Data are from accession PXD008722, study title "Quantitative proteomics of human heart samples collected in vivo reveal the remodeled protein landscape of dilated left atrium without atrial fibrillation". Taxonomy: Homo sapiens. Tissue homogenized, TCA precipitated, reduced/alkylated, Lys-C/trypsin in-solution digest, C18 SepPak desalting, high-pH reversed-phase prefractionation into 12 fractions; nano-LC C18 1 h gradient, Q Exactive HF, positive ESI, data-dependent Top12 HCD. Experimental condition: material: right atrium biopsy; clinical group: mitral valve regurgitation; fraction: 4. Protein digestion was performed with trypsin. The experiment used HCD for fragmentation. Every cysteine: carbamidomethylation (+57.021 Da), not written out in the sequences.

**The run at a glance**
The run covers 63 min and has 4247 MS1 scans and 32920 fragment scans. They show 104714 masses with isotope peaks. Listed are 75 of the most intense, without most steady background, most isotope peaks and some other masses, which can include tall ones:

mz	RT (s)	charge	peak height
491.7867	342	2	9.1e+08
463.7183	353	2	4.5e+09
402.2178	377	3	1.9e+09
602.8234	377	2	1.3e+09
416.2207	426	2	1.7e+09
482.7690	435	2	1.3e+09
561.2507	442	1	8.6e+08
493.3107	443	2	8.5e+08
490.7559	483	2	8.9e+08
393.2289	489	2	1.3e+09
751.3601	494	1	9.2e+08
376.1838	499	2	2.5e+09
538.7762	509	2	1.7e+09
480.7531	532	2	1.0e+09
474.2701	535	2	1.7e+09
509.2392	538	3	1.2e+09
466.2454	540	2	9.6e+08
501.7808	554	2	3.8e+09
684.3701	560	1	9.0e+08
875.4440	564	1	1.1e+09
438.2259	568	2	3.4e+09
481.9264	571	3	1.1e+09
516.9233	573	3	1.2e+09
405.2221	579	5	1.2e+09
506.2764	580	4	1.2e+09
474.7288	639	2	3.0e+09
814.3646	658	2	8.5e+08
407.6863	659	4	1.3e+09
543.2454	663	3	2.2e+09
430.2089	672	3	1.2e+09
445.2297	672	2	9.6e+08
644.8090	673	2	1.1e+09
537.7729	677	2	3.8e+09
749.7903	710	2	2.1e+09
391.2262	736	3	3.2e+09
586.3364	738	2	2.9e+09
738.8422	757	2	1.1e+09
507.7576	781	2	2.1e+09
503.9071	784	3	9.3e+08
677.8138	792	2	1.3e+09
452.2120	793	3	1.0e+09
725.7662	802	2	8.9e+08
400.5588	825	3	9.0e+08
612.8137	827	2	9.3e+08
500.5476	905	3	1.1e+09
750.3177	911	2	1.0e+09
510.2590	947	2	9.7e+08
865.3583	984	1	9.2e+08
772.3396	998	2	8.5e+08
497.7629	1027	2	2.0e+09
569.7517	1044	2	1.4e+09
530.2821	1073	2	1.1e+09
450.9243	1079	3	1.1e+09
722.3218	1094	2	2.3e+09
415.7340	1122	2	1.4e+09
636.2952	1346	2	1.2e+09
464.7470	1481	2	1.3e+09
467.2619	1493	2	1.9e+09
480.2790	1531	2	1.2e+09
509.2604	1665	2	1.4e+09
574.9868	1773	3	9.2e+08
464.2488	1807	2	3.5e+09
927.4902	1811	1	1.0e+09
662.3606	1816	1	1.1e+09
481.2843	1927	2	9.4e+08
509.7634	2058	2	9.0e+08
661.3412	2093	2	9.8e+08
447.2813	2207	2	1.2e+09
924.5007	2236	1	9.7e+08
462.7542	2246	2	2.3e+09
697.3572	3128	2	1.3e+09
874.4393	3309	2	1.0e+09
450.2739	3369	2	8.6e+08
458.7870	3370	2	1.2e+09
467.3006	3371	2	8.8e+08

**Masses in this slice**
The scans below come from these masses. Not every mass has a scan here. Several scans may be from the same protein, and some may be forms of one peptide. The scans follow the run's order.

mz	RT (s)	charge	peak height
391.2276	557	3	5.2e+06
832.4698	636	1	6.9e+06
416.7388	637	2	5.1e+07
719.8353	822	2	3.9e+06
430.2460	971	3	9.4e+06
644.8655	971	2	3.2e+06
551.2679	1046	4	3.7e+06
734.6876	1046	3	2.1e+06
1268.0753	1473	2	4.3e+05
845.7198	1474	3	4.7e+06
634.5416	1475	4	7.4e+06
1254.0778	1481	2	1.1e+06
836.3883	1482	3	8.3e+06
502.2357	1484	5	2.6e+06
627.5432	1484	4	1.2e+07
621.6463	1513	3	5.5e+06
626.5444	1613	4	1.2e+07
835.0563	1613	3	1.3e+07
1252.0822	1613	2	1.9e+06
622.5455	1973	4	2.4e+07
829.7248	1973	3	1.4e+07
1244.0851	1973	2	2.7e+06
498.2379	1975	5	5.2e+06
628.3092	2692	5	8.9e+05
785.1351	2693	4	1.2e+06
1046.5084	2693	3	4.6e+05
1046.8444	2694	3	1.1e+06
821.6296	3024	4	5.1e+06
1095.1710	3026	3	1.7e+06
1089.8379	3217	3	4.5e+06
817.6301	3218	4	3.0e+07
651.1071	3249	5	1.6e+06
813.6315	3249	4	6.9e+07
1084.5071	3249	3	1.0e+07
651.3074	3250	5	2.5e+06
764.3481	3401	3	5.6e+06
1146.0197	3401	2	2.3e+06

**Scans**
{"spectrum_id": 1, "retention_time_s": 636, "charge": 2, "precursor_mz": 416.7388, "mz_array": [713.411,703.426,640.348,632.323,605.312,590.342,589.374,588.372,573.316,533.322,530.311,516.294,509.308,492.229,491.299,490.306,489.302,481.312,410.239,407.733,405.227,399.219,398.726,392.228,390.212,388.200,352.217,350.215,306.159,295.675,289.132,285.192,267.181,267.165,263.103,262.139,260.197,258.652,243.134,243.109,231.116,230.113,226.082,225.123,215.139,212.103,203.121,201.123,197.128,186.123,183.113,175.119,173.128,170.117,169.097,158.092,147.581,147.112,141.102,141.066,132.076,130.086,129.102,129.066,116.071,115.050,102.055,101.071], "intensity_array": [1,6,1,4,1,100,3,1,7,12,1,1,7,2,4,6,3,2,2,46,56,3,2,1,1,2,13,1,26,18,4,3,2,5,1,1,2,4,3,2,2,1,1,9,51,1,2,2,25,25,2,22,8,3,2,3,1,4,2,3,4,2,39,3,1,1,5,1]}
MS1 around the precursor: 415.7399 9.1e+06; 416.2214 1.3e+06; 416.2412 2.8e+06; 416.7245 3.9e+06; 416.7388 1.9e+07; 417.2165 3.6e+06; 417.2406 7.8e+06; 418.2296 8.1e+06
Peak identities: 175.119 y1; 306.159 y2; 405.227 y3; 533.322 y4; 267.165 y4^2; 590.342 y5; 295.675 y5^2; 703.426 y6; 352.217 y6^2; 243.134 b2; 158.092 y1-NH3; 289.132 y2-NH3; 388.200 y3-NH3; 516.294 y4-NH3; 258.652 y4-NH3^2; 573.316 y5-NH3; 225.123 b2-H2O; 410.239 b4-H2O; 509.308 b5-H2O; 640.348 b6-H2O; 102.055 a1; 215.139 a2; 407.733 p-H2O^2; 186.123 int GK; 203.121 int VM-CO; 231.116 int VM; 285.192 int GKV
Assignment: ELGKVMR
Match probability: 99%
Not ruled out: none found

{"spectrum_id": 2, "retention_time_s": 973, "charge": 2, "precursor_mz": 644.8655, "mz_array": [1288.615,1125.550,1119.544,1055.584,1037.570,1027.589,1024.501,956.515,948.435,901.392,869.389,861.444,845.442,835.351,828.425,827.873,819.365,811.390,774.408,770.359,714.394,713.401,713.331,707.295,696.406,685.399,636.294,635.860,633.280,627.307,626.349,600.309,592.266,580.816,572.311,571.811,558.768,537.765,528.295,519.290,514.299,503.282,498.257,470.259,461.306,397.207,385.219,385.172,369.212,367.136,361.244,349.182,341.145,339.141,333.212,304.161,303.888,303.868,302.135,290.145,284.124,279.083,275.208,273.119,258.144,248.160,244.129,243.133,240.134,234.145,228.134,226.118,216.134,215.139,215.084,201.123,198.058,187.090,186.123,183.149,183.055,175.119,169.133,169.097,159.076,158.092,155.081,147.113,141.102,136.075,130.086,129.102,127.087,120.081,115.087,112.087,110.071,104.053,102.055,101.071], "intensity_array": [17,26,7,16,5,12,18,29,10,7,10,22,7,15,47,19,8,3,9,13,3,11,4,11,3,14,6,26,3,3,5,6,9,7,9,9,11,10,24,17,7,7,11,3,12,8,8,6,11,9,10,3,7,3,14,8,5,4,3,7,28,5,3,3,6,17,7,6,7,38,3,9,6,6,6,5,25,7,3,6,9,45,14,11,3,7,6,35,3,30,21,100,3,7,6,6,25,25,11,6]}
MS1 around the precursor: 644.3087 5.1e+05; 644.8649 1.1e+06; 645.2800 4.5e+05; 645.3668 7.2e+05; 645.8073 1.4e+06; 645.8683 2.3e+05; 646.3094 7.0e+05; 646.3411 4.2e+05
Peak identities: 147.113 y1; 234.145 y2; 333.212 y3; 461.306 y4; 385.219 b3; 600.309 b5; 828.425 b7; 956.515 b8; 1055.584 b9; 528.295 b9^2; 571.811 b10^2; 129.102 y1-H2O; 130.086 y1-NH3; 216.134 y2-H2O; 811.390 b7-NH3; 1037.570 b9-H2O; 519.290 b9-H2O^2; 572.311 a5; 1027.589 a9; 635.860 p-H2O^2; 112.087 imm. R-NH3
Assignment: RIDTNLN(+0.98)KVSK
Match probability: 99%
Not ruled out: none found

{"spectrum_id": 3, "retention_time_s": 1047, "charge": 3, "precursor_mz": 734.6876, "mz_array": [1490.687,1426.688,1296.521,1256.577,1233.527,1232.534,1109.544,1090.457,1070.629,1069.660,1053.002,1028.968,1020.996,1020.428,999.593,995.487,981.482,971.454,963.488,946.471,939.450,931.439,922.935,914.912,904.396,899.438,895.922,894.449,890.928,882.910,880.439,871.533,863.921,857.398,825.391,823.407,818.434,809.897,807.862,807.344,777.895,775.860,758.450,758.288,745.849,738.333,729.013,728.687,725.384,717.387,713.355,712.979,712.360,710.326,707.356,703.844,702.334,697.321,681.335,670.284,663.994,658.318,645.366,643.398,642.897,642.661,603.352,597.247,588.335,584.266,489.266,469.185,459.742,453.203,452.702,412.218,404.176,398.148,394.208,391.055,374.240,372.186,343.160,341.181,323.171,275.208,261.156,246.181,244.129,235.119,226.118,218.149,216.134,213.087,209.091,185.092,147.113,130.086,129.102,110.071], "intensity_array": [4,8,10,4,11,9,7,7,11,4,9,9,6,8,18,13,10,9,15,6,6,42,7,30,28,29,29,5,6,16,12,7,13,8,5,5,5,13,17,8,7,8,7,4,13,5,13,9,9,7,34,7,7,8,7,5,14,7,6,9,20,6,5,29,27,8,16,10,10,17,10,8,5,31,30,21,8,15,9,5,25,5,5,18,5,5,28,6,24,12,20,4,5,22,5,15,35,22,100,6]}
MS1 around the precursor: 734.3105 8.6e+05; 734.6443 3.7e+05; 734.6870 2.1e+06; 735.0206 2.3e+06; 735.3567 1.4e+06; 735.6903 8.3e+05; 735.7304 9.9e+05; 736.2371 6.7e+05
Peak identities: 147.113 y1; 261.156 y2; 374.240 y3; 489.266 y4; 588.335 y5; 880.439 y7; 981.482 y8; 1109.544 y9; 1256.577 y10; 697.321 y11^2; 1490.687 y12; 745.849 y12^2; 809.897 y13^2; 895.922 y15^2; 931.439 y16^2; 995.487 y17^2; 663.994 y17^3; 1053.002 y18^2; 702.334 y18^3; 213.087 b2; 341.181 b3; 412.218 b4; 584.266 b6; 712.360 b7; 946.471 b9; 807.862 b14^2; 857.398 b15^2; 914.912 b16^2; 971.454 b17^2; 129.102 y1-H2O; 130.086 y1-NH3; 244.129 y2-NH3; 1426.688 y12-CH4SO; 777.895 y13-CH4SO^2; 863.921 y15-CH4SO^2; 899.438 y16-CH4SO^2; 963.488 y17-CH4SO^2; 1020.996 y18-CH4SO^2; 323.171 b3-H2O; 394.208 b4-H2O; 226.118 b5-H2O^2; 185.092 a2; 713.355 p-CH4SO^3; 728.687 p-H2O^3; 729.013 p-NH3^3; 235.119 int PH; 343.160 int DLN; 372.186 int DKAG; 110.071 imm. H
Assignment: PDKAGDKPHM(+15.99)QTYEVDLNK
Match probability: 99%
Not ruled out: none found

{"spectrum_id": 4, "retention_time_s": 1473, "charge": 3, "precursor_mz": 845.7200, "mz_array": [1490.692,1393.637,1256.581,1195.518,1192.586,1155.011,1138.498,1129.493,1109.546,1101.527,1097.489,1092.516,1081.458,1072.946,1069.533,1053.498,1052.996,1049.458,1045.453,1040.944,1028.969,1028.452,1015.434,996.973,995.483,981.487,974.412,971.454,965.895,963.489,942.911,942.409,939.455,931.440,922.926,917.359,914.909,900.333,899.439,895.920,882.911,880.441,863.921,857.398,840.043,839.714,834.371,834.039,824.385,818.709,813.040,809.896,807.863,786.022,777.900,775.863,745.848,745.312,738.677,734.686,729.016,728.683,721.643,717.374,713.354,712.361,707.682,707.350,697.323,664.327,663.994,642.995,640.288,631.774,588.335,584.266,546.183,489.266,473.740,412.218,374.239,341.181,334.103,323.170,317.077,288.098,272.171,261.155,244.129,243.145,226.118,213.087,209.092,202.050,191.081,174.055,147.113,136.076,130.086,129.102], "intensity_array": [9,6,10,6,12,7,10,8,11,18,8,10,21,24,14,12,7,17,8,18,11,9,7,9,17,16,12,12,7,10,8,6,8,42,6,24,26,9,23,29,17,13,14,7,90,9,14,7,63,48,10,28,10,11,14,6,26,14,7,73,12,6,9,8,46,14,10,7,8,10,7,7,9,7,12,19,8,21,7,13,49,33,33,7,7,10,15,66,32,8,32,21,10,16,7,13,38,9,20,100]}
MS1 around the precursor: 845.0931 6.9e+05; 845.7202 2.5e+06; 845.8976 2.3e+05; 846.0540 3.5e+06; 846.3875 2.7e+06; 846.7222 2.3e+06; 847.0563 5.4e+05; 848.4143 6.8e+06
Compared with scan 3, this peptide measures about 333.10 Da heavier. The peaks in common include scan 3's y11^2, y12, y12^2, y13^2, y15^2, y16^2, y17^2 and y18^2. Shifted by that mass, divided by the ion's charge: that scan's b2 to 546.183 (b4 here), b4 to 745.312 (b6 here), b6 to 917.359 (b8 here), b7 to 1045.453 (b9 here), b14^2 to 974.412 (b16^2 here).
Peak identities: 147.113 y1; 261.155 y2; 374.239 y3; 489.266 y4; 588.335 y5; 717.374 y6; 880.441 y7; 981.487 y8; 1109.546 y9; 1256.581 y10; 1393.637 y11; 697.323 y11^2; 1490.692 y12; 745.848 y12^2; 809.896 y13^2; 895.920 y15^2; 931.440 y16^2; 995.483 y17^2; 1052.996 y18^2; 1101.527 y19^2; 734.686 y19^3; 334.103 b2; 546.183 b4; 745.312 b6; 917.359 b8; 1045.453 b9; 640.288 b11^2; 974.412 b16^2; 1081.458 b18^2; 129.102 y1-H2O; 130.086 y1-NH3; 243.145 y2-H2O; 244.129 y2-NH3; 1092.516 y9-NH3; 1192.586 y10-CH4SO; 777.900 y13-CH4SO^2; 863.921 y15-CH4SO^2; 899.439 y16-CH4SO^2; 922.926 y16-NH3^2; 963.489 y17-CH4SO^2; 1069.533 y19-CH4SO^2; 900.333 b8-NH3; 631.774 b11-NH3^2; 965.895 b16-NH3^2; 1015.434 b17-NH3^2; 1072.946 b18-NH3^2; 1129.493 b19-NH3^2; 191.081 a1; 824.385 p-CH4SO^3; 839.714 p-H2O^3; 840.043 p-NH3^3; 213.087 int DP; 341.181 int PDK; 412.218 int PDKA; 584.266 int PDKAGD; 136.076 imm. Y; 1053.498 y18^2+i
Assignment: W(+31.99)DPDKAGDKPHM(+15.99)QTYEVDLNK
Match probability: 90%
Not ruled out: none found

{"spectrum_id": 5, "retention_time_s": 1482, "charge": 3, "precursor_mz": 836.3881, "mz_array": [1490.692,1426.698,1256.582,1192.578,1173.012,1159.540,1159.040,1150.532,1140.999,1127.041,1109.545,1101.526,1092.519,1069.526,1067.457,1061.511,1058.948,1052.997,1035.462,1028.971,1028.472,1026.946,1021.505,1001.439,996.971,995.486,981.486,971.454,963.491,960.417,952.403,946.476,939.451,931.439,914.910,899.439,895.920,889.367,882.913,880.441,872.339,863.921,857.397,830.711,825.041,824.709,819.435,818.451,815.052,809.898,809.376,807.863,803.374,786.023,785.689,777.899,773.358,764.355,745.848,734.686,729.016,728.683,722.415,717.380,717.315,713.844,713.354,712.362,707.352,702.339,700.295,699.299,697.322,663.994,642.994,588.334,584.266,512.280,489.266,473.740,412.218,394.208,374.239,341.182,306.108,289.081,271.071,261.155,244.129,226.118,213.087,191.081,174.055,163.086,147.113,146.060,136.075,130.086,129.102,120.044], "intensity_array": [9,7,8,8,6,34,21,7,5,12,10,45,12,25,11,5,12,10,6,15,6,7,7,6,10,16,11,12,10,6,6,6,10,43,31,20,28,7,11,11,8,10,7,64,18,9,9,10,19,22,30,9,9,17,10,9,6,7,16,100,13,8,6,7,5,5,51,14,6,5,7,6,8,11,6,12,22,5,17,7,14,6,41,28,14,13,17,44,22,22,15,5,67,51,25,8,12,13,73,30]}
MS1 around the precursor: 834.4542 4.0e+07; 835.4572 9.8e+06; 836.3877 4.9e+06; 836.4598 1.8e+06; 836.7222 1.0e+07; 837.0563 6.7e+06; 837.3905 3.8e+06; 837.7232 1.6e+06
Compared with scan 4, this peptide measures about 28.00 Da lighter. The peaks in common include scan 4's y12^2, y13^2, y15^2, y16^2, y17^2, y18^2, y19^2 and y19^3. Moved by the same mass, divided by the ion's charge: that scan's b2 to 306.108, b6 to 717.315, b8 to 889.367, b16^2 to 960.417, b18^2 to 1067.457.
Peak identities: 147.113 y1; 261.155 y2; 374.239 y3; 489.266 y4; 588.334 y5; 717.380 y6; 880.441 y7; 981.486 y8; 1109.545 y9; 1256.582 y10; 697.322 y11^2; 1490.692 y12; 745.848 y12^2; 809.898 y13^2; 895.920 y15^2; 931.439 y16^2; 995.486 y17^2; 1052.997 y18^2; 702.339 y18^3; 1101.526 y19^2; 734.686 y19^3; 1159.040 y20^2; 306.108 b2; 717.315 b6; 889.367 b8; 960.417 b16^2; 1067.457 b18^2; 129.102 y1-H2O; 130.086 y1-NH3; 244.129 y2-NH3; 1092.519 y9-NH3; 1192.578 y10-CH4SO; 1426.698 y12-CH4SO; 777.899 y13-CH4SO^2; 863.921 y15-CH4SO^2; 899.439 y16-CH4SO^2; 963.491 y17-CH4SO^2; 1069.526 y19-CH4SO^2; 1127.041 y20-CH4SO^2; 1150.532 y20-NH3^2; 700.295 b6-NH3; 872.339 b8-NH3; 1001.439 b17-NH3^2; 1058.948 b18-NH3^2; 163.086 a1; 815.052 p-CH4SO^3; 830.711 p-NH3^3; 213.087 int DP; 341.182 int PDK; 412.218 int PDKA; 584.266 int PDKAGD; 136.075 imm. Y; 1159.540 y20^2+i
Assignment: W(+3.99)DPDKAGDKPHM(+15.99)QTYEVDLNK
Match probability: 90%
Not ruled out: none found

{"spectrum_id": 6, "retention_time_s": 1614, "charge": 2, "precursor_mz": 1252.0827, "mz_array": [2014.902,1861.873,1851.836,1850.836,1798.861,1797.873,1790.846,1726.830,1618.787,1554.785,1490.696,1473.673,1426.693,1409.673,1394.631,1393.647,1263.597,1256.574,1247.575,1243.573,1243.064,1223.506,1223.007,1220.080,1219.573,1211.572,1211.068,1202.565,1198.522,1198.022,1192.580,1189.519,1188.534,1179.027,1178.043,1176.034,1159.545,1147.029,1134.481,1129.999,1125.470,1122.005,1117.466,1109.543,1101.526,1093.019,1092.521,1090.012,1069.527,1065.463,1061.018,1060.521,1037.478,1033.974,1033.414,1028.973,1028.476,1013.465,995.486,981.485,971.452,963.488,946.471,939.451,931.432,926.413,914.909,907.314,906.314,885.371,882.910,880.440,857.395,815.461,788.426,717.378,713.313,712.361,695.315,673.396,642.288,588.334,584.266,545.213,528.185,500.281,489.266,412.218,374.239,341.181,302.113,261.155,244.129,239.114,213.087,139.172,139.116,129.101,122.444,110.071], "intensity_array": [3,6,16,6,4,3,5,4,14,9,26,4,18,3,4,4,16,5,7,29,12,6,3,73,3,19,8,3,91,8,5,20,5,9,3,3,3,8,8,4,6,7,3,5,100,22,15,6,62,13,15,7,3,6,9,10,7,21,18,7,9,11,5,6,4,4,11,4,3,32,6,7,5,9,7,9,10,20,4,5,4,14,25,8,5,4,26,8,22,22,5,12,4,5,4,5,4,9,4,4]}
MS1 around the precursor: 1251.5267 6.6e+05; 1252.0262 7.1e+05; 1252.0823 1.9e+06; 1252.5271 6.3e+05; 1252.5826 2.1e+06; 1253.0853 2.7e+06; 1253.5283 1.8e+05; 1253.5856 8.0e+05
Against scan 5, the neutral mass is about 3.99 Da lighter. Recurring here: that scan's y7, y8, y9, y10, y12, y16^2, y17^2 and y19^2. Moved by the same mass, divided by the ion's charge: that scan's b2 to 302.113, b8 to 885.371, b18^2 to 1065.463.
Peak identities: 261.155 y2; 374.239 y3; 489.266 y4; 588.334 y5; 717.378 y6; 880.440 y7; 981.485 y8; 1109.543 y9; 1256.574 y10; 1393.647 y11; 1490.696 y12; 1618.787 y13; 1790.846 y15; 1861.873 y16; 931.432 y16^2; 995.486 y17^2; 1101.526 y19^2; 302.113 b2; 642.288 b5; 885.371 b8; 1013.465 b9; 1247.575 b11; 2014.902 b17; 1065.463 b18^2; 1122.005 b19^2; 1179.027 b20^2; 129.101 y1-H2O; 244.129 y2-NH3; 1192.580 y10-CH4SO; 1426.693 y12-CH4SO; 1473.673 y12-NH3; 1554.785 y13-CH4SO; 1726.830 y15-CH4SO; 1797.873 y16-CH4SO; 963.488 y17-CH4SO^2; 1069.527 y19-CH4SO^2; 1093.019 y19-NH3^2; 695.315 b6-H2O; 1851.836 b16-CH4SO; 1220.080 p-CH4SO^2; 1243.064 p-H2O^2; 1243.573 p-NH3^2; 213.087 int DP; 341.181 int PDK; 412.218 int PDKA; 584.266 int PDKAGD; 110.071 imm. H; 1798.861 y16-CH4SO+i
Assignment: WDPDKAGDKPHM(+15.99)QTYEVDLNK
Match probability: 99%
Not ruled out: none found

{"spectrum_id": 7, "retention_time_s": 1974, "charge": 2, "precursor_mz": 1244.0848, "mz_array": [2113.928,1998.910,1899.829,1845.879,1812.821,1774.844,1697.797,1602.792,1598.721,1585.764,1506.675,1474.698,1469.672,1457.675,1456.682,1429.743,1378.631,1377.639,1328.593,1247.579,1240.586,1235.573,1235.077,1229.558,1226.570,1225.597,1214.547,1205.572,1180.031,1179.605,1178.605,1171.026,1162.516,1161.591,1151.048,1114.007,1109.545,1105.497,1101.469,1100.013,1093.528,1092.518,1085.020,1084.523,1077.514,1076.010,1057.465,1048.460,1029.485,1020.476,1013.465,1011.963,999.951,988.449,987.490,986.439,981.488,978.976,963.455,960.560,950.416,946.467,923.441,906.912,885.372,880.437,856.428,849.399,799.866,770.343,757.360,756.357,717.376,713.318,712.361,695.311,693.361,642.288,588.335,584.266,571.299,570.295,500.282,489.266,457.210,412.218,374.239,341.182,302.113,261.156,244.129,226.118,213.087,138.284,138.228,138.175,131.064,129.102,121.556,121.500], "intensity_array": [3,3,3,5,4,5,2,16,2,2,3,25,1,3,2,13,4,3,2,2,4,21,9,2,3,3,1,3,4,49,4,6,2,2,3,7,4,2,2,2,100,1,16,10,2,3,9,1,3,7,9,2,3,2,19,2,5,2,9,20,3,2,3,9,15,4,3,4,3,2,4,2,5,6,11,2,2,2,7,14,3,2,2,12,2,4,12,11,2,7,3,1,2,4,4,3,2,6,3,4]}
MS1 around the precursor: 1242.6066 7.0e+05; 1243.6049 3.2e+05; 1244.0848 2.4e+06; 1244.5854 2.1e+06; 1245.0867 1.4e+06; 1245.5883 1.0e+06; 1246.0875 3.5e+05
Against scan 6, this peptide measures about 16.00 Da lighter. Recurring here: scan 6's y2, y3, y4, y5, y6, y7, y8 and y9. Moved by the same mass, divided by the ion's charge: scan 6's b17 to 1998.910, b18^2 to 1057.465, b19^2 to 1114.007, b20^2 to 1171.026, y10 to 1240.586.
Peak identities: 261.156 y2; 374.239 y3; 489.266 y4; 588.335 y5; 717.376 y6; 880.437 y7; 981.488 y8; 1109.545 y9; 1240.586 y10; 1377.639 y11; 1474.698 y12; 1602.792 y13; 1774.844 y15; 1845.879 y16; 923.441 y16^2; 987.490 y17^2; 1093.528 y19^2; 1151.048 y20^2; 302.113 b2; 642.288 b5; 713.318 b6; 770.343 b7; 885.372 b8; 1013.465 b9; 1247.579 b11; 1378.631 b12; 1506.675 b13; 1899.829 b16; 950.416 b16^2; 1998.910 b17; 999.951 b17^2; 2113.928 b18; 1057.465 b18^2; 1114.007 b19^2; 1171.026 b20^2; 129.102 y1-H2O; 244.129 y2-NH3; 1456.682 y12-H2O; 1457.675 y12-NH3; 1585.764 y13-NH3; 978.976 y17-NH3^2; 1084.523 y19-H2O^2; 1085.020 y19-NH3^2; 695.311 b6-H2O; 1092.518 b10-H2O; 1229.558 b11-H2O; 1048.460 b18-H2O^2; 1105.497 b19-NH3^2; 1162.516 b20-NH3^2; 1235.077 p-H2O^2; 1235.573 p-NH3^2; 213.087 int DP; 341.182 int PDK; 412.218 int PDKA; 584.266 int PDKAGD
Assignment: WDPDKAGDKPHMQTYEVDLNK
Match probability: 99%
Not ruled out: none found

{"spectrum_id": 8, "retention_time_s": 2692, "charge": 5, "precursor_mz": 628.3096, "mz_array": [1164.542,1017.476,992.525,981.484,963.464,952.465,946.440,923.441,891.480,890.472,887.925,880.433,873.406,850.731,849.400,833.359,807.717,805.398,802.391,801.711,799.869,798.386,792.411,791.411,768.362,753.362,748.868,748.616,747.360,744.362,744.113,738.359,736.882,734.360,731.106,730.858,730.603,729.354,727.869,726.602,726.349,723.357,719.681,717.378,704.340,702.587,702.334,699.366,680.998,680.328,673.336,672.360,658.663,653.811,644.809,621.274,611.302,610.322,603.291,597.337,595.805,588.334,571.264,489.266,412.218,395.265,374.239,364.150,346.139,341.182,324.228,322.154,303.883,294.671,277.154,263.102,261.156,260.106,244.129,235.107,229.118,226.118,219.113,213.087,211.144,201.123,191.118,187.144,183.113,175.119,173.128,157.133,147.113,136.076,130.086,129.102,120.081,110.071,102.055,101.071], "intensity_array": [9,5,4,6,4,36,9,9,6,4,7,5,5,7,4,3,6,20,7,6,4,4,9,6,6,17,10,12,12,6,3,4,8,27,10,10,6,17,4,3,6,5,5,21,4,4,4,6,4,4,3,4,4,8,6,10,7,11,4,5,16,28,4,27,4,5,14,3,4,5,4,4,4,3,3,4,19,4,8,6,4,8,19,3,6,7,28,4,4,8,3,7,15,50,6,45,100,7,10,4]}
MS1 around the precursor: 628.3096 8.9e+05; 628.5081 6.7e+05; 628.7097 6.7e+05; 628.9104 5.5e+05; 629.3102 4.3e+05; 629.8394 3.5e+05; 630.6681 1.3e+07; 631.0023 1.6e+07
Against scan 7, the neutral mass is about 650.36 Da heavier. Recurring here: scan 7's y2, y3, y4, y5, y6, y7, y8 and y16^2. Moved by the same mass: that scan's b2 to 952.465 (b7 here).
Peak identities: 147.113 y1; 261.156 y2; 374.239 y3; 489.266 y4; 588.334 y5; 294.671 y5^2; 717.378 y6; 880.433 y7; 981.484 y8; 887.925 y15^2; 923.441 y16^2; 658.663 y17^3; 729.354 y19^3; 219.113 b2; 952.465 b7; 1164.542 b9; 768.362 b13^2; 719.681 b18^3; 753.362 b19^3; 807.717 b20^3; 850.731 b21^3; 129.102 y1-H2O; 130.086 y1-NH3; 244.129 y2-NH3; 699.366 y6-H2O; 673.336 b11-H2O^2; 702.334 b12-NH3^2; 191.118 a2; 201.123 int EV-CO; 213.087 int DP; 229.118 int EV; 260.106 int MQ; 277.154 int IY; 341.182 int PDK; 412.218 int PDKA; 621.274 int YRWD; 101.071 imm. Q; 102.055 imm. E; 110.071 imm. H; 120.081 imm. F; 136.076 imm. Y
Assignment: FAIYRWDPDKAGDKPHMQTYEVDLNK
Match probability: 99%
Not ruled out: none found

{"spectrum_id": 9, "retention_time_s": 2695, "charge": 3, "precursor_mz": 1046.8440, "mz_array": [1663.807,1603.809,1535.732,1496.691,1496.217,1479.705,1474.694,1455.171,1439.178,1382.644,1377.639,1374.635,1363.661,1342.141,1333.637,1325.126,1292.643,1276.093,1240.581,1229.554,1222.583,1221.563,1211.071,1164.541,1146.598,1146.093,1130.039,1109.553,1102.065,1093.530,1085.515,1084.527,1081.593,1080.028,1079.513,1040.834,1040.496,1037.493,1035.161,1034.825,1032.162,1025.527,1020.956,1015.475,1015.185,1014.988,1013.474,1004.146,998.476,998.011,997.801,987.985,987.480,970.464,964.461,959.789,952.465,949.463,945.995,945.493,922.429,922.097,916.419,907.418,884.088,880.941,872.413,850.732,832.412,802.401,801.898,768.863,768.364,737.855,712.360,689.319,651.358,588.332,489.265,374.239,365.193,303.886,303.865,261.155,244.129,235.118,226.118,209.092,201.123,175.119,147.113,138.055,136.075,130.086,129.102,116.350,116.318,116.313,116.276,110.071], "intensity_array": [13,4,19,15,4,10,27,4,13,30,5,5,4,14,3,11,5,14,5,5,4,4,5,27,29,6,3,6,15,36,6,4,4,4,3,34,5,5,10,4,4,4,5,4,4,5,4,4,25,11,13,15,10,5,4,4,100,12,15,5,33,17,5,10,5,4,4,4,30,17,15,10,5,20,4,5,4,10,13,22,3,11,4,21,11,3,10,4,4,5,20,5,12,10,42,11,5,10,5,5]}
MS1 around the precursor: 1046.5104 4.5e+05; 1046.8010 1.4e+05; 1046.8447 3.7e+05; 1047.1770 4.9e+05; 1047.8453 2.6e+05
Peak identities: 147.113 y1; 261.155 y2; 374.239 y3; 489.265 y4; 588.332 y5; 1109.553 y9; 1240.581 y10; 1377.639 y11; 689.319 y11^2; 1474.694 y12; 737.855 y12^2; 801.898 y13^2; 987.480 y17^2; 1093.530 y19^2; 651.358 b5; 952.465 b7; 1164.541 b9; 1292.643 b10; 1363.661 b11; 1535.732 b13; 768.364 b13^2; 1663.807 b14; 832.412 b14^2; 880.941 b15^2; 949.463 b16^2; 1014.988 b17^2; 1211.071 b20^2; 1325.126 b22^2; 1382.644 b23^2; 1439.178 b24^2; 1496.217 b25^2; 129.102 y1-H2O; 130.086 y1-NH3; 244.129 y2-NH3; 964.461 y8-NH3; 1222.583 y10-H2O; 1084.527 y19-H2O^2; 1040.496 p-H2O^3; 1040.834 p-NH3^3; 235.118 int PH; 110.071 imm. H; 136.075 imm. Y; 768.863 b13^2+i; 802.401 y13^2+i; 987.985 y17^2+i
Assignment: FAIYRWDPDKAGDKPHMQTYEVDLNK at M+1
Match probability: 99%
Not ruled out: none found

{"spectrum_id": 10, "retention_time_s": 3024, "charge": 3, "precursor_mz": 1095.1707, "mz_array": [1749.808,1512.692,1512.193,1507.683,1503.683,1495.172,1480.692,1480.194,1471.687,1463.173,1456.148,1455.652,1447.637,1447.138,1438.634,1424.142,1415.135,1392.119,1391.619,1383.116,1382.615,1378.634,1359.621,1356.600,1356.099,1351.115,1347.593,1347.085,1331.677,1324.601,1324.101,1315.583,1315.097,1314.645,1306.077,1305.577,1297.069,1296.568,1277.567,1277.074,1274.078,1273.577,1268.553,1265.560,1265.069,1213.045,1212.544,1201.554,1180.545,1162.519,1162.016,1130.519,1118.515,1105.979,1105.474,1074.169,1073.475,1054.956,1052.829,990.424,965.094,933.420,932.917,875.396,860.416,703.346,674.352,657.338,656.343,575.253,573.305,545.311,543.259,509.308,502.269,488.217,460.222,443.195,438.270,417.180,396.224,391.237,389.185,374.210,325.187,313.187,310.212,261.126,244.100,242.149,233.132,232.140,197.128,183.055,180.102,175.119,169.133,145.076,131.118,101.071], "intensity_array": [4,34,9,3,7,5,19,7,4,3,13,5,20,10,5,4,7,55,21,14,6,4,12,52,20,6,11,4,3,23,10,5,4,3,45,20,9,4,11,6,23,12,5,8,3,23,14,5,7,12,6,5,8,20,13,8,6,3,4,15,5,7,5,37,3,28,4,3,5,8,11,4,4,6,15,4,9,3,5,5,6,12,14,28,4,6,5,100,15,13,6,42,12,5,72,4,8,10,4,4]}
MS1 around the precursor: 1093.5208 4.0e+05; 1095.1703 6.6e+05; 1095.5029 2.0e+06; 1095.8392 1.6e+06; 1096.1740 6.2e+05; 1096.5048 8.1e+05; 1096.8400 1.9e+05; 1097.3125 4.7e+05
Peak identities: 175.119 y1; 232.140 y2; 575.253 y5; 703.346 y6; 875.396 y8; 990.424 y9; 1118.515 y10; 1265.560 y11; 1378.634 y12; 1507.683 y13; 1749.808 y15; 932.917 y16^2; 1054.956 y18^2; 1105.474 y19^2; 1162.016 y20^2; 1212.544 y21^2; 1277.074 y22^2; 1305.577 y23^2; 1356.099 y24^2; 1391.619 y25^2; 1455.652 y26^2; 1512.193 y27^2; 261.126 b2; 374.210 b3; 502.269 b4; 573.305 b5; 674.352 b6; 860.416 b8; 443.195 y4-H2O; 1201.554 y11-CH4SO; 1314.645 y12-CH4SO; 1073.475 y19-CH4SO^2; 1180.545 y21-CH4SO^2; 1268.553 y22-NH3^2; 1273.577 y23-CH4SO^2; 1296.568 y23-H2O^2; 1297.069 y23-NH3^2; 1324.101 y24-CH4SO^2; 1347.085 y24-H2O^2; 1347.593 y24-NH3^2; 1359.621 y25-CH4SO^2; 1382.615 y25-H2O^2; 1383.116 y25-NH3^2; 1447.138 y26-NH3^2; 1480.194 y27-CH4SO^2; 1503.683 y27-NH3^2; 197.128 b2-CH4SO; 310.212 b3-CH4SO; 438.270 b4-CH4SO; 509.308 b5-CH4SO; 656.343 b6-H2O; 233.132 a2; 545.311 a5; 242.149 int LQ; 313.187 int LQA; 389.185 int M(+15.99)LQ; 460.222 int M(+15.99)LQA; 101.071 imm. Q; 933.420 y16^2+i; 1105.979 y19^2+i; 1162.519 y20^2+i; 1213.045 y21^2+i; 1274.078 y23-CH4SO^2+i; 1277.567 y22^2+i; 1306.077 y23^2+i; 1324.601 y24-CH4SO^2+i; 1356.600 y24^2+i; 1392.119 y25^2+i; 1447.637 y26-NH3^2+i; 1456.148 y26^2+i; 1480.692 y27-CH4SO^2+i
Assignment: IM(+15.99)LQATGETITEDDIEELM(+15.99)KDGDKNNDGR
Match probability: 99%
Not ruled out: none found

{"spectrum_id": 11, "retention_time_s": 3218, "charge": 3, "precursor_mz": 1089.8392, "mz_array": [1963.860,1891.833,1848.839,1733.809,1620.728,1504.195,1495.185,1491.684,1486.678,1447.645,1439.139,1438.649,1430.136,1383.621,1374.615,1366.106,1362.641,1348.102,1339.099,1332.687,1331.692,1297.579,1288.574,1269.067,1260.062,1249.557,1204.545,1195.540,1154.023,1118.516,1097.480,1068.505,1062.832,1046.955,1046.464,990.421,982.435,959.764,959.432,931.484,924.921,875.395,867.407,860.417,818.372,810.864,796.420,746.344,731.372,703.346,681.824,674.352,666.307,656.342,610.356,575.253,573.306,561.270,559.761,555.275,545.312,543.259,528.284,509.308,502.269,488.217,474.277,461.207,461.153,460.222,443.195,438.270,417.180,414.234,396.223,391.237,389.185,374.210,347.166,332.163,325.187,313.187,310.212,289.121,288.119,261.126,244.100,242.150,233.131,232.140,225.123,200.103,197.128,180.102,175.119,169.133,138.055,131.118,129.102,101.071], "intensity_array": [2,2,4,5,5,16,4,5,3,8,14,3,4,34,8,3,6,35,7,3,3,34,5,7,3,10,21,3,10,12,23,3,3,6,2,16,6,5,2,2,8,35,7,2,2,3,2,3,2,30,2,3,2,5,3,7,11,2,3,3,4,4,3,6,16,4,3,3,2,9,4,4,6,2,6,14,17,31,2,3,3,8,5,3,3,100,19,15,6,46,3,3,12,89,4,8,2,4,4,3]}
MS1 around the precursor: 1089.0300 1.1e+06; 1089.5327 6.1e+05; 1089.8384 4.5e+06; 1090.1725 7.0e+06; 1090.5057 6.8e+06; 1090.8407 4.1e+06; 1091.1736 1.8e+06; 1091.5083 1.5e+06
Against scan 10, this peptide measures about 15.99 Da lighter. Recurring here: that scan's b8, y1, y2, y5, y6, y8, y9 and y10. Shifted by that mass, divided by the ion's charge: scan 10's y11 to 1249.557, y12 to 1362.641, y13 to 1491.684, y15 to 1733.809, y16^2 to 924.921.
Peak identities: 175.119 y1; 232.140 y2; 347.166 y3; 461.207 y4; 575.253 y5; 703.346 y6; 818.372 y7; 875.395 y8; 990.421 y9; 1118.516 y10; 559.761 y10^2; 1249.557 y11; 1362.641 y12; 681.824 y12^2; 1491.684 y13; 746.344 y13^2; 1620.728 y14; 810.864 y14^2; 1733.809 y15; 867.407 y15^2; 1848.839 y16; 924.921 y16^2; 1963.860 y17; 982.435 y17^2; 1046.955 y18^2; 1097.480 y19^2; 1154.023 y20^2; 1204.545 y21^2; 1269.067 y22^2; 1297.579 y23^2; 1348.102 y24^2; 1383.621 y25^2; 1447.645 y26^2; 1504.195 y27^2; 261.126 b2; 374.210 b3; 502.269 b4; 573.306 b5; 674.352 b6; 731.372 b7; 860.417 b8; 443.195 y4-H2O; 1195.540 y21-H2O^2; 1260.062 y22-H2O^2; 1288.574 y23-H2O^2; 1339.099 y24-H2O^2; 1374.615 y25-H2O^2; 1438.649 y26-H2O^2; 1439.139 y26-NH3^2; 1495.185 y27-H2O^2; 197.128 b2-CH4SO; 310.212 b3-CH4SO; 438.270 b4-CH4SO; 509.308 b5-CH4SO; 610.356 b6-CH4SO; 656.342 b6-H2O; 796.420 b8-CH4SO; 233.131 a2; 474.277 a4; 545.312 a5; 1068.505 p-CH4SO^3; 200.103 int QA; 242.150 int LQ; 288.119 int TGE; 313.187 int LQA; 389.185 int M(+15.99)LQ; 414.234 int LQAT; 460.222 int M(+15.99)LQA; 461.153 int TEDD; 101.071 imm. Q
Assignment: IM(+15.99)LQATGETITEDDIEELMKDGDKNNDGR
Match probability: 99%
Not ruled out: none found

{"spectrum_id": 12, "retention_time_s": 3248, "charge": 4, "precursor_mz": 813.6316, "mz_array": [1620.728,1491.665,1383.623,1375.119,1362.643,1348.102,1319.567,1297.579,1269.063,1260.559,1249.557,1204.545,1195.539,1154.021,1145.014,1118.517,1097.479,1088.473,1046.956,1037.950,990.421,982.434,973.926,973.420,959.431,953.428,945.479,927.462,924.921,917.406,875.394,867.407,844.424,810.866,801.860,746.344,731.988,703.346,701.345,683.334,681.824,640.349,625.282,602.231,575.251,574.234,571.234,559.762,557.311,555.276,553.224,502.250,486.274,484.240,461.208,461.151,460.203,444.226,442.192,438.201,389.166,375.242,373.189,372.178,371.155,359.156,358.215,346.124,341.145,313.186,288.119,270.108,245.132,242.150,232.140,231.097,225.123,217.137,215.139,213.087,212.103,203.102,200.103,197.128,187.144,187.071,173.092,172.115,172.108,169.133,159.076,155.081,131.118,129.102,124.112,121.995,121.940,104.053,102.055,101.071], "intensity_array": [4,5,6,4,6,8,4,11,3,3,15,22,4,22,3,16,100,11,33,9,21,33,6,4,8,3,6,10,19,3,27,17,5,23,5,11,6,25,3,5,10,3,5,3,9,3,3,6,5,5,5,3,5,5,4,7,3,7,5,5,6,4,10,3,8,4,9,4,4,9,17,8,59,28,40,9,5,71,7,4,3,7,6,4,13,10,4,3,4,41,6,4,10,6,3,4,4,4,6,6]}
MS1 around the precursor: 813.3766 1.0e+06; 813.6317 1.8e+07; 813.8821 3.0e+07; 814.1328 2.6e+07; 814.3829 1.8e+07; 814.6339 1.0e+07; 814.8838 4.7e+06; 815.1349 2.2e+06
Compared with scan 11, this peptide measures about 16.00 Da lighter. Shared peaks include scan 11's y18^2, y19^2, y20^2, y21^2, y22^2, y23^2, y24^2 and y25^2. Shifted by that mass: that scan's b2 to 245.132, b3 to 358.215, b4 to 486.274, b5 to 557.311, b8 to 844.424.
Peak identities: 232.140 y2; 461.208 y4; 575.251 y5; 703.346 y6; 875.394 y8; 438.201 y8^2; 990.421 y9; 1118.517 y10; 559.762 y10^2; 1249.557 y11; 625.282 y11^2; 1362.643 y12; 681.824 y12^2; 746.344 y13^2; 1620.728 y14; 810.866 y14^2; 867.407 y15^2; 924.921 y16^2; 982.434 y17^2; 1046.956 y18^2; 1097.479 y19^2; 731.988 y19^3; 1154.021 y20^2; 1204.545 y21^2; 1269.063 y22^2; 1297.579 y23^2; 1348.102 y24^2; 1383.623 y25^2; 245.132 b2; 358.215 b3; 486.274 b4; 557.311 b5; 844.424 b8; 801.860 y14-H2O^2; 973.420 y17-H2O^2; 973.926 y17-NH3^2; 1037.950 y18-H2O^2; 1088.473 y19-H2O^2; 1145.014 y20-H2O^2; 1195.539 y21-H2O^2; 1260.559 y22-NH3^2; 640.349 b6-H2O; 927.462 b9-H2O; 217.137 a2; 155.081 int AT-H2O; 159.076 int TG; 172.108 int QA-CO; 173.092 int AT; 187.071 int GE; 187.144 int TI-CO; 197.128 int TI-H2O; 200.103 int QA; 203.102 int ET-CO; 213.087 int ET-H2O; 215.139 int TI; 231.097 int ET; 242.150 int LQ; 270.108 int TGE-H2O; 288.119 int TGE; 313.186 int LQA; 346.124 int TED; 359.156 int ATGE; 372.178 int IEE; 373.189 int MLQ; 389.166 int TGET; 444.226 int MLQA; 461.151 int TEDD; 101.071 imm. Q; 102.055 imm. E; 104.053 imm. M
Assignment: IMLQATGETITEDDIEELMKDGDKNNDGR
Match probability: 99%
Not ruled out: none found

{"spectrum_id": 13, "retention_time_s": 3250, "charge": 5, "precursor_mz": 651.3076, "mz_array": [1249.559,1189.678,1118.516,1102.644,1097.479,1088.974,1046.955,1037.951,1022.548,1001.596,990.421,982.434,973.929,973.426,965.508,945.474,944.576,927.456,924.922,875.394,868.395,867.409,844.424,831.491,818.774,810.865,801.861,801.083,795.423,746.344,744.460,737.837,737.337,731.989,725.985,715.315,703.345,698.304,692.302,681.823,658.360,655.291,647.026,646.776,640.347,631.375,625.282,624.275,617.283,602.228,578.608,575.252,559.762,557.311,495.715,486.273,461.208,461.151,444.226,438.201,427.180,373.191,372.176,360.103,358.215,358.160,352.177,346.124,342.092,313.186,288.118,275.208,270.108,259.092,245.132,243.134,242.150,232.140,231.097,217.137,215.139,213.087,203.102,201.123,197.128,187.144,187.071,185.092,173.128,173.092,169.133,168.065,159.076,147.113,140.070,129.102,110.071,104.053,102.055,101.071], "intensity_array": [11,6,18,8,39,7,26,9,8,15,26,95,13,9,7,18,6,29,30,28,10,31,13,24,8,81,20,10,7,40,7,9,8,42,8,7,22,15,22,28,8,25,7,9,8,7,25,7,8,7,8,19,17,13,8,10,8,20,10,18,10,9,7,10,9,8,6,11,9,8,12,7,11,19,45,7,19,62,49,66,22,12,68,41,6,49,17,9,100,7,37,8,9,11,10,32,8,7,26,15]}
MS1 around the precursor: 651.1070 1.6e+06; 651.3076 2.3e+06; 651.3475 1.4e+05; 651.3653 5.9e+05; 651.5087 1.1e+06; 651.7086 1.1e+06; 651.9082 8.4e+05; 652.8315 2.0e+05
Peak identities: 232.140 y2; 461.208 y4; 575.252 y5; 703.345 y6; 352.177 y6^2; 875.394 y8; 438.201 y8^2; 990.421 y9; 495.715 y9^2; 1118.516 y10; 559.762 y10^2; 1249.559 y11; 625.282 y11^2; 681.823 y12^2; 746.344 y13^2; 810.865 y14^2; 867.409 y15^2; 578.608 y15^3; 924.922 y16^2; 982.434 y17^2; 655.291 y17^3; 1046.955 y18^2; 698.304 y18^3; 1097.479 y19^2; 731.989 y19^3; 245.132 b2; 358.215 b3; 486.273 b4; 557.311 b5; 658.360 b6; 844.424 b8; 945.474 b9; 737.337 y13-H2O^2; 737.837 y13-NH3^2; 801.861 y14-H2O^2; 973.426 y17-H2O^2; 973.929 y17-NH3^2; 1037.951 y18-H2O^2; 1088.974 y19-NH3^2; 640.347 b6-H2O; 927.456 b9-H2O; 217.137 a2; 159.076 int TG; 173.092 int AT; 187.071 int GE; 187.144 int TI-CO; 197.128 int TI-H2O; 203.102 int ET-CO; 213.087 int ET-H2O; 215.139 int TI; 231.097 int ET; 242.150 int LQ; 243.134 int IE; 259.092 int EE; 270.108 int TGE-H2O; 288.118 int TGE; 313.186 int LQA; 342.092 int EDD-H2O; 346.124 int TED; 358.160 int DIE; 360.103 int EDD; 372.176 int IEE; 373.191 int MLQ; 444.226 int MLQA; 461.151 int TEDD; 101.071 imm. Q; 102.055 imm. E; 104.053 imm. M
Assignment: IMLQATGETITEDDIEELMKDGDKNNDGR at M+1
Match probability: 99%
Not ruled out: none found

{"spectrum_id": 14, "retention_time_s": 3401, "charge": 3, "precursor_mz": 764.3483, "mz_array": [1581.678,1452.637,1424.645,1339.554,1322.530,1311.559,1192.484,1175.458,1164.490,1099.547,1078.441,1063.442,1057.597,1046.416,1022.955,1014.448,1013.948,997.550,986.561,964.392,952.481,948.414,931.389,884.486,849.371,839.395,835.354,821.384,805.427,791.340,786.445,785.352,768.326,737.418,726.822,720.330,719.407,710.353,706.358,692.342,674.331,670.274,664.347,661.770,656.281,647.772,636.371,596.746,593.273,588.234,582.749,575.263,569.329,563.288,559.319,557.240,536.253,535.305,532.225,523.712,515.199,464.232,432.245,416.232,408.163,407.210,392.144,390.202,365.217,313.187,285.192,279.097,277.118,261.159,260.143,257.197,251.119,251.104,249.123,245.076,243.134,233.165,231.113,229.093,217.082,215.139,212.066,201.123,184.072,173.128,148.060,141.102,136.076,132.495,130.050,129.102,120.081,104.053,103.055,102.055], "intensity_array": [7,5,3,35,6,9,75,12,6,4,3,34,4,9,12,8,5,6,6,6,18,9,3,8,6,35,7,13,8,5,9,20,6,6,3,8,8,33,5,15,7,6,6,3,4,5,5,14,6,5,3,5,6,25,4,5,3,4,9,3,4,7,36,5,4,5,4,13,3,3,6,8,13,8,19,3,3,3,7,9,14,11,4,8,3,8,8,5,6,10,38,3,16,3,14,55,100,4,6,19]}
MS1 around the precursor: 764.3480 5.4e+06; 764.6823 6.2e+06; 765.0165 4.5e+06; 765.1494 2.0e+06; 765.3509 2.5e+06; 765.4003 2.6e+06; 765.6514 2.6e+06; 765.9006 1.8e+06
Peak identities: 148.060 y1; 432.245 y4; 563.288 y5; 710.353 y6; 839.395 y7; 952.481 y8; 1099.547 y9; 229.093 b2; 557.240 b5; 785.352 b7; 948.414 b8; 1063.442 b9; 532.225 b9^2; 1192.484 b10; 596.746 b10^2; 1339.554 b11; 670.274 b11^2; 1452.637 b12; 726.822 b12^2; 1581.678 b13; 791.340 b13^2; 1022.955 b17^2; 130.050 y1-H2O; 692.342 y6-H2O; 821.384 y7-H2O; 212.066 b2-NH3; 768.326 b7-NH3; 931.389 b8-NH3; 1046.416 b9-NH3; 523.712 b9-NH3^2; 1175.458 b10-NH3; 588.234 b10-NH3^2; 1322.530 b11-NH3; 661.770 b11-NH3^2; 1013.948 b17-H2O^2; 1014.448 b17-NH3^2; 1164.490 a10; 1311.559 a11; 1424.645 a12; 215.139 int LE-CO; 217.082 int DE-CO; 233.165 int FL-CO; 243.134 int LE; 245.076 int DE; 249.123 int EF-CO; 251.104 int DY-CO; 260.143 int MK; 261.159 int FL; 277.118 int EF; 279.097 int DY; 285.192 int KGV; 390.202 int EFL; 392.144 int DEF; 407.210 int FMK; 416.232 int MKGV; 464.232 int FMKG; 536.253 int EFMK; 102.055 imm. E; 104.053 imm. M; 120.081 imm. F; 136.076 imm. Y
Assignment: NNDGRIDYDEFLEFMKGVE
Match probability: 99%
Not ruled out: none found
Apparently also in the isolation window: TVPPAVTGITFLSGGQSEEEASINLNAINK [z=4] - 201.123 b2; 559.319 y5; 786.445 y7; 986.561 y9; 1057.597 y10

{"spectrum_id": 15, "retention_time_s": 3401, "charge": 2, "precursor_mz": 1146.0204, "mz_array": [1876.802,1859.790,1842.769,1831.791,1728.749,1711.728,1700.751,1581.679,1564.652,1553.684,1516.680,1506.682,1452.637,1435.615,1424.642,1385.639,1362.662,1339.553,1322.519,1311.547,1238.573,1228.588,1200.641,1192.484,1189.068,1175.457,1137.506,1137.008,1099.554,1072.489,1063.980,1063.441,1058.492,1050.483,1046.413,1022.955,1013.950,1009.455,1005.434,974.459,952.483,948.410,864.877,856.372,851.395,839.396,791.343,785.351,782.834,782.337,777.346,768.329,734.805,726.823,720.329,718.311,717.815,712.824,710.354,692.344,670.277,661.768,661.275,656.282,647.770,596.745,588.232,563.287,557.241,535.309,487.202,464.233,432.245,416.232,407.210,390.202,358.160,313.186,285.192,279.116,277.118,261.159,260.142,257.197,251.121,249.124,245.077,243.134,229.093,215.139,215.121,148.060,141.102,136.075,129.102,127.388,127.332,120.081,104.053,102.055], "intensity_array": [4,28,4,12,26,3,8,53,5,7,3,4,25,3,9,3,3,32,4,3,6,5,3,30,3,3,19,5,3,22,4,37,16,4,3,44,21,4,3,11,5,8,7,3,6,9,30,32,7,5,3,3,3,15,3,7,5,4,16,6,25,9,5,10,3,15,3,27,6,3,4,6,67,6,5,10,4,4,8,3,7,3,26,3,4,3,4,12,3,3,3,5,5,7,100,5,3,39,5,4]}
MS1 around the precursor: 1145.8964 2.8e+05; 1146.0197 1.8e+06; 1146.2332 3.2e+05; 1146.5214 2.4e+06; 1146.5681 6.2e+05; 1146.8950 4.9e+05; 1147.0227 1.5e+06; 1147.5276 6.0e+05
The same neutral mass as scan 14, in a different charge state and at about the same time. Recurring here: that scan's b17^2, y1, y4, y5, y6, y7, y8 and y9.
Peak identities: 148.060 y1; 432.245 y4; 563.287 y5; 710.354 y6; 839.396 y7; 952.483 y8; 1099.554 y9; 1228.588 y10; 1506.682 y12; 974.459 y16^2; 229.093 b2; 557.241 b5; 785.351 b7; 948.410 b8; 1063.441 b9; 1192.484 b10; 596.745 b10^2; 1339.553 b11; 670.277 b11^2; 1452.637 b12; 726.823 b12^2; 1581.679 b13; 791.343 b13^2; 1728.749 b14; 864.877 b14^2; 1859.790 b15; 1022.955 b17^2; 1072.489 b18^2; 692.344 y6-H2O; 768.329 b7-NH3; 1046.413 b9-NH3; 1175.457 b10-NH3; 588.232 b10-NH3^2; 1322.519 b11-NH3; 661.275 b11-H2O^2; 661.768 b11-NH3^2; 1435.615 b12-NH3; 717.815 b12-H2O^2; 718.311 b12-NH3^2; 1564.652 b13-NH3; 782.337 b13-H2O^2; 782.834 b13-NH3^2; 1711.728 b14-NH3; 856.372 b14-NH3^2; 1842.769 b15-NH3; 1013.950 b17-H2O^2; 1063.980 b18-NH3^2; 1424.642 a12; 1553.684 a13; 1700.751 a14; 1831.791 a15; 1137.008 p-H2O^2; 1137.506 p-NH3^2; 215.139 int LE-CO; 243.134 int LE; 245.077 int DE; 249.124 int EF-CO; 251.121 int FM-CO; 260.142 int MK; 261.159 int FL; 277.118 int EF; 279.116 int FM; 285.192 int KGV; 390.202 int EFL; 407.210 int FMK; 416.232 int MKGV; 464.233 int FMKG; 102.055 imm. E; 104.053 imm. M; 120.081 imm. F; 136.075 imm. Y
Assignment: NNDGRIDYDEFLEFMKGVE
Match probability: 99%
Not ruled out: none found

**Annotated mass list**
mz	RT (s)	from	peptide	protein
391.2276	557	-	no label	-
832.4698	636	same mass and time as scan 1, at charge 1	ELGKVMR	TNNC1
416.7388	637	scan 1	ELGKVMR	TNNC1
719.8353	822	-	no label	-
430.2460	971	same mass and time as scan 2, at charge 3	RIDTNLN(+0.98)KVSK	SDHB
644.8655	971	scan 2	RIDTNLN(+0.98)KVSK	SDHB
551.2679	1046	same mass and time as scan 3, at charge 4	PDKAGDKPHM(+15.99)QTYEVDLNK	SDHB
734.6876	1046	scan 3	PDKAGDKPHM(+15.99)QTYEVDLNK	SDHB
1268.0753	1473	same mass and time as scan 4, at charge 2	W(+31.99)DPDKAGDKPHM(+15.99)QTYEVDLNK	SDHB
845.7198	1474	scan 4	W(+31.99)DPDKAGDKPHM(+15.99)QTYEVDLNK	SDHB
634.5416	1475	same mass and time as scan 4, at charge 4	W(+31.99)DPDKAGDKPHM(+15.99)QTYEVDLNK	SDHB
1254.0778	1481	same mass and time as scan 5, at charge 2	W(+3.99)DPDKAGDKPHM(+15.99)QTYEVDLNK	SDHB
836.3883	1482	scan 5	W(+3.99)DPDKAGDKPHM(+15.99)QTYEVDLNK	SDHB
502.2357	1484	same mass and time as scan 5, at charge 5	W(+3.99)DPDKAGDKPHM(+15.99)QTYEVDLNK	SDHB
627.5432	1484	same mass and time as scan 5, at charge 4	W(+3.99)DPDKAGDKPHM(+15.99)QTYEVDLNK	SDHB
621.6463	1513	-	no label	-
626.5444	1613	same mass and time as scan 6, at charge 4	WDPDKAGDKPHM(+15.99)QTYEVDLNK	SDHB
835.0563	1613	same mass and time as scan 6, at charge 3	WDPDKAGDKPHM(+15.99)QTYEVDLNK	SDHB
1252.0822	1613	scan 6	WDPDKAGDKPHM(+15.99)QTYEVDLNK	SDHB
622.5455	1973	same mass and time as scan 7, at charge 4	WDPDKAGDKPHMQTYEVDLNK	SDHB
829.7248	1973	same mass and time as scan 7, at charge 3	WDPDKAGDKPHMQTYEVDLNK	SDHB
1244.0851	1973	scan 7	WDPDKAGDKPHMQTYEVDLNK	SDHB
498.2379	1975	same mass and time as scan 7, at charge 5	WDPDKAGDKPHMQTYEVDLNK	SDHB
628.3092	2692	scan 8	FAIYRWDPDKAGDKPHMQTYEVDLNK	SDHB
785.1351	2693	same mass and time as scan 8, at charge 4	FAIYRWDPDKAGDKPHMQTYEVDLNK	SDHB
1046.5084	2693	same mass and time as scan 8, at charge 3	FAIYRWDPDKAGDKPHMQTYEVDLNK	SDHB
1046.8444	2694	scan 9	FAIYRWDPDKAGDKPHMQTYEVDLNK at M+1	SDHB
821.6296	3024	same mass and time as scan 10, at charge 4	IM(+15.99)LQATGETITEDDIEELM(+15.99)KDGDKNNDGR	TNNC1
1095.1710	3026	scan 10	IM(+15.99)LQATGETITEDDIEELM(+15.99)KDGDKNNDGR	TNNC1
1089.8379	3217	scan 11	IM(+15.99)LQATGETITEDDIEELMKDGDKNNDGR	TNNC1
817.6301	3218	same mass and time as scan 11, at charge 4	IM(+15.99)LQATGETITEDDIEELMKDGDKNNDGR	TNNC1
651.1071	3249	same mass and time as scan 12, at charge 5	IMLQATGETITEDDIEELMKDGDKNNDGR	TNNC1
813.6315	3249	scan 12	IMLQATGETITEDDIEELMKDGDKNNDGR	TNNC1
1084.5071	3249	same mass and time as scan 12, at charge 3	IMLQATGETITEDDIEELMKDGDKNNDGR	TNNC1
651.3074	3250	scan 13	IMLQATGETITEDDIEELMKDGDKNNDGR at M+1	TNNC1
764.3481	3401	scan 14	NNDGRIDYDEFLEFMKGVE	TNNC1
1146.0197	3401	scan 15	NNDGRIDYDEFLEFMKGVE	TNNC1

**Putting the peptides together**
- Scans 1, 10, 11, 12, 13, 14 and 15: 3 peptides of Troponin C, slow skeletal and cardiac muscles (TNNC1, P63316). These scans cover residues 40-46 and 119-161 of its 161 residues.
- Scans 2, 3, 4, 5, 6, 7, 8 and 9: 4 peptides of Succinate dehydrogenase [ubiquinone] iron-sulfur subunit, mitochondrial (SDHB, P21912). These scans cover residues 42-67 and 116-126 of its 280 residues.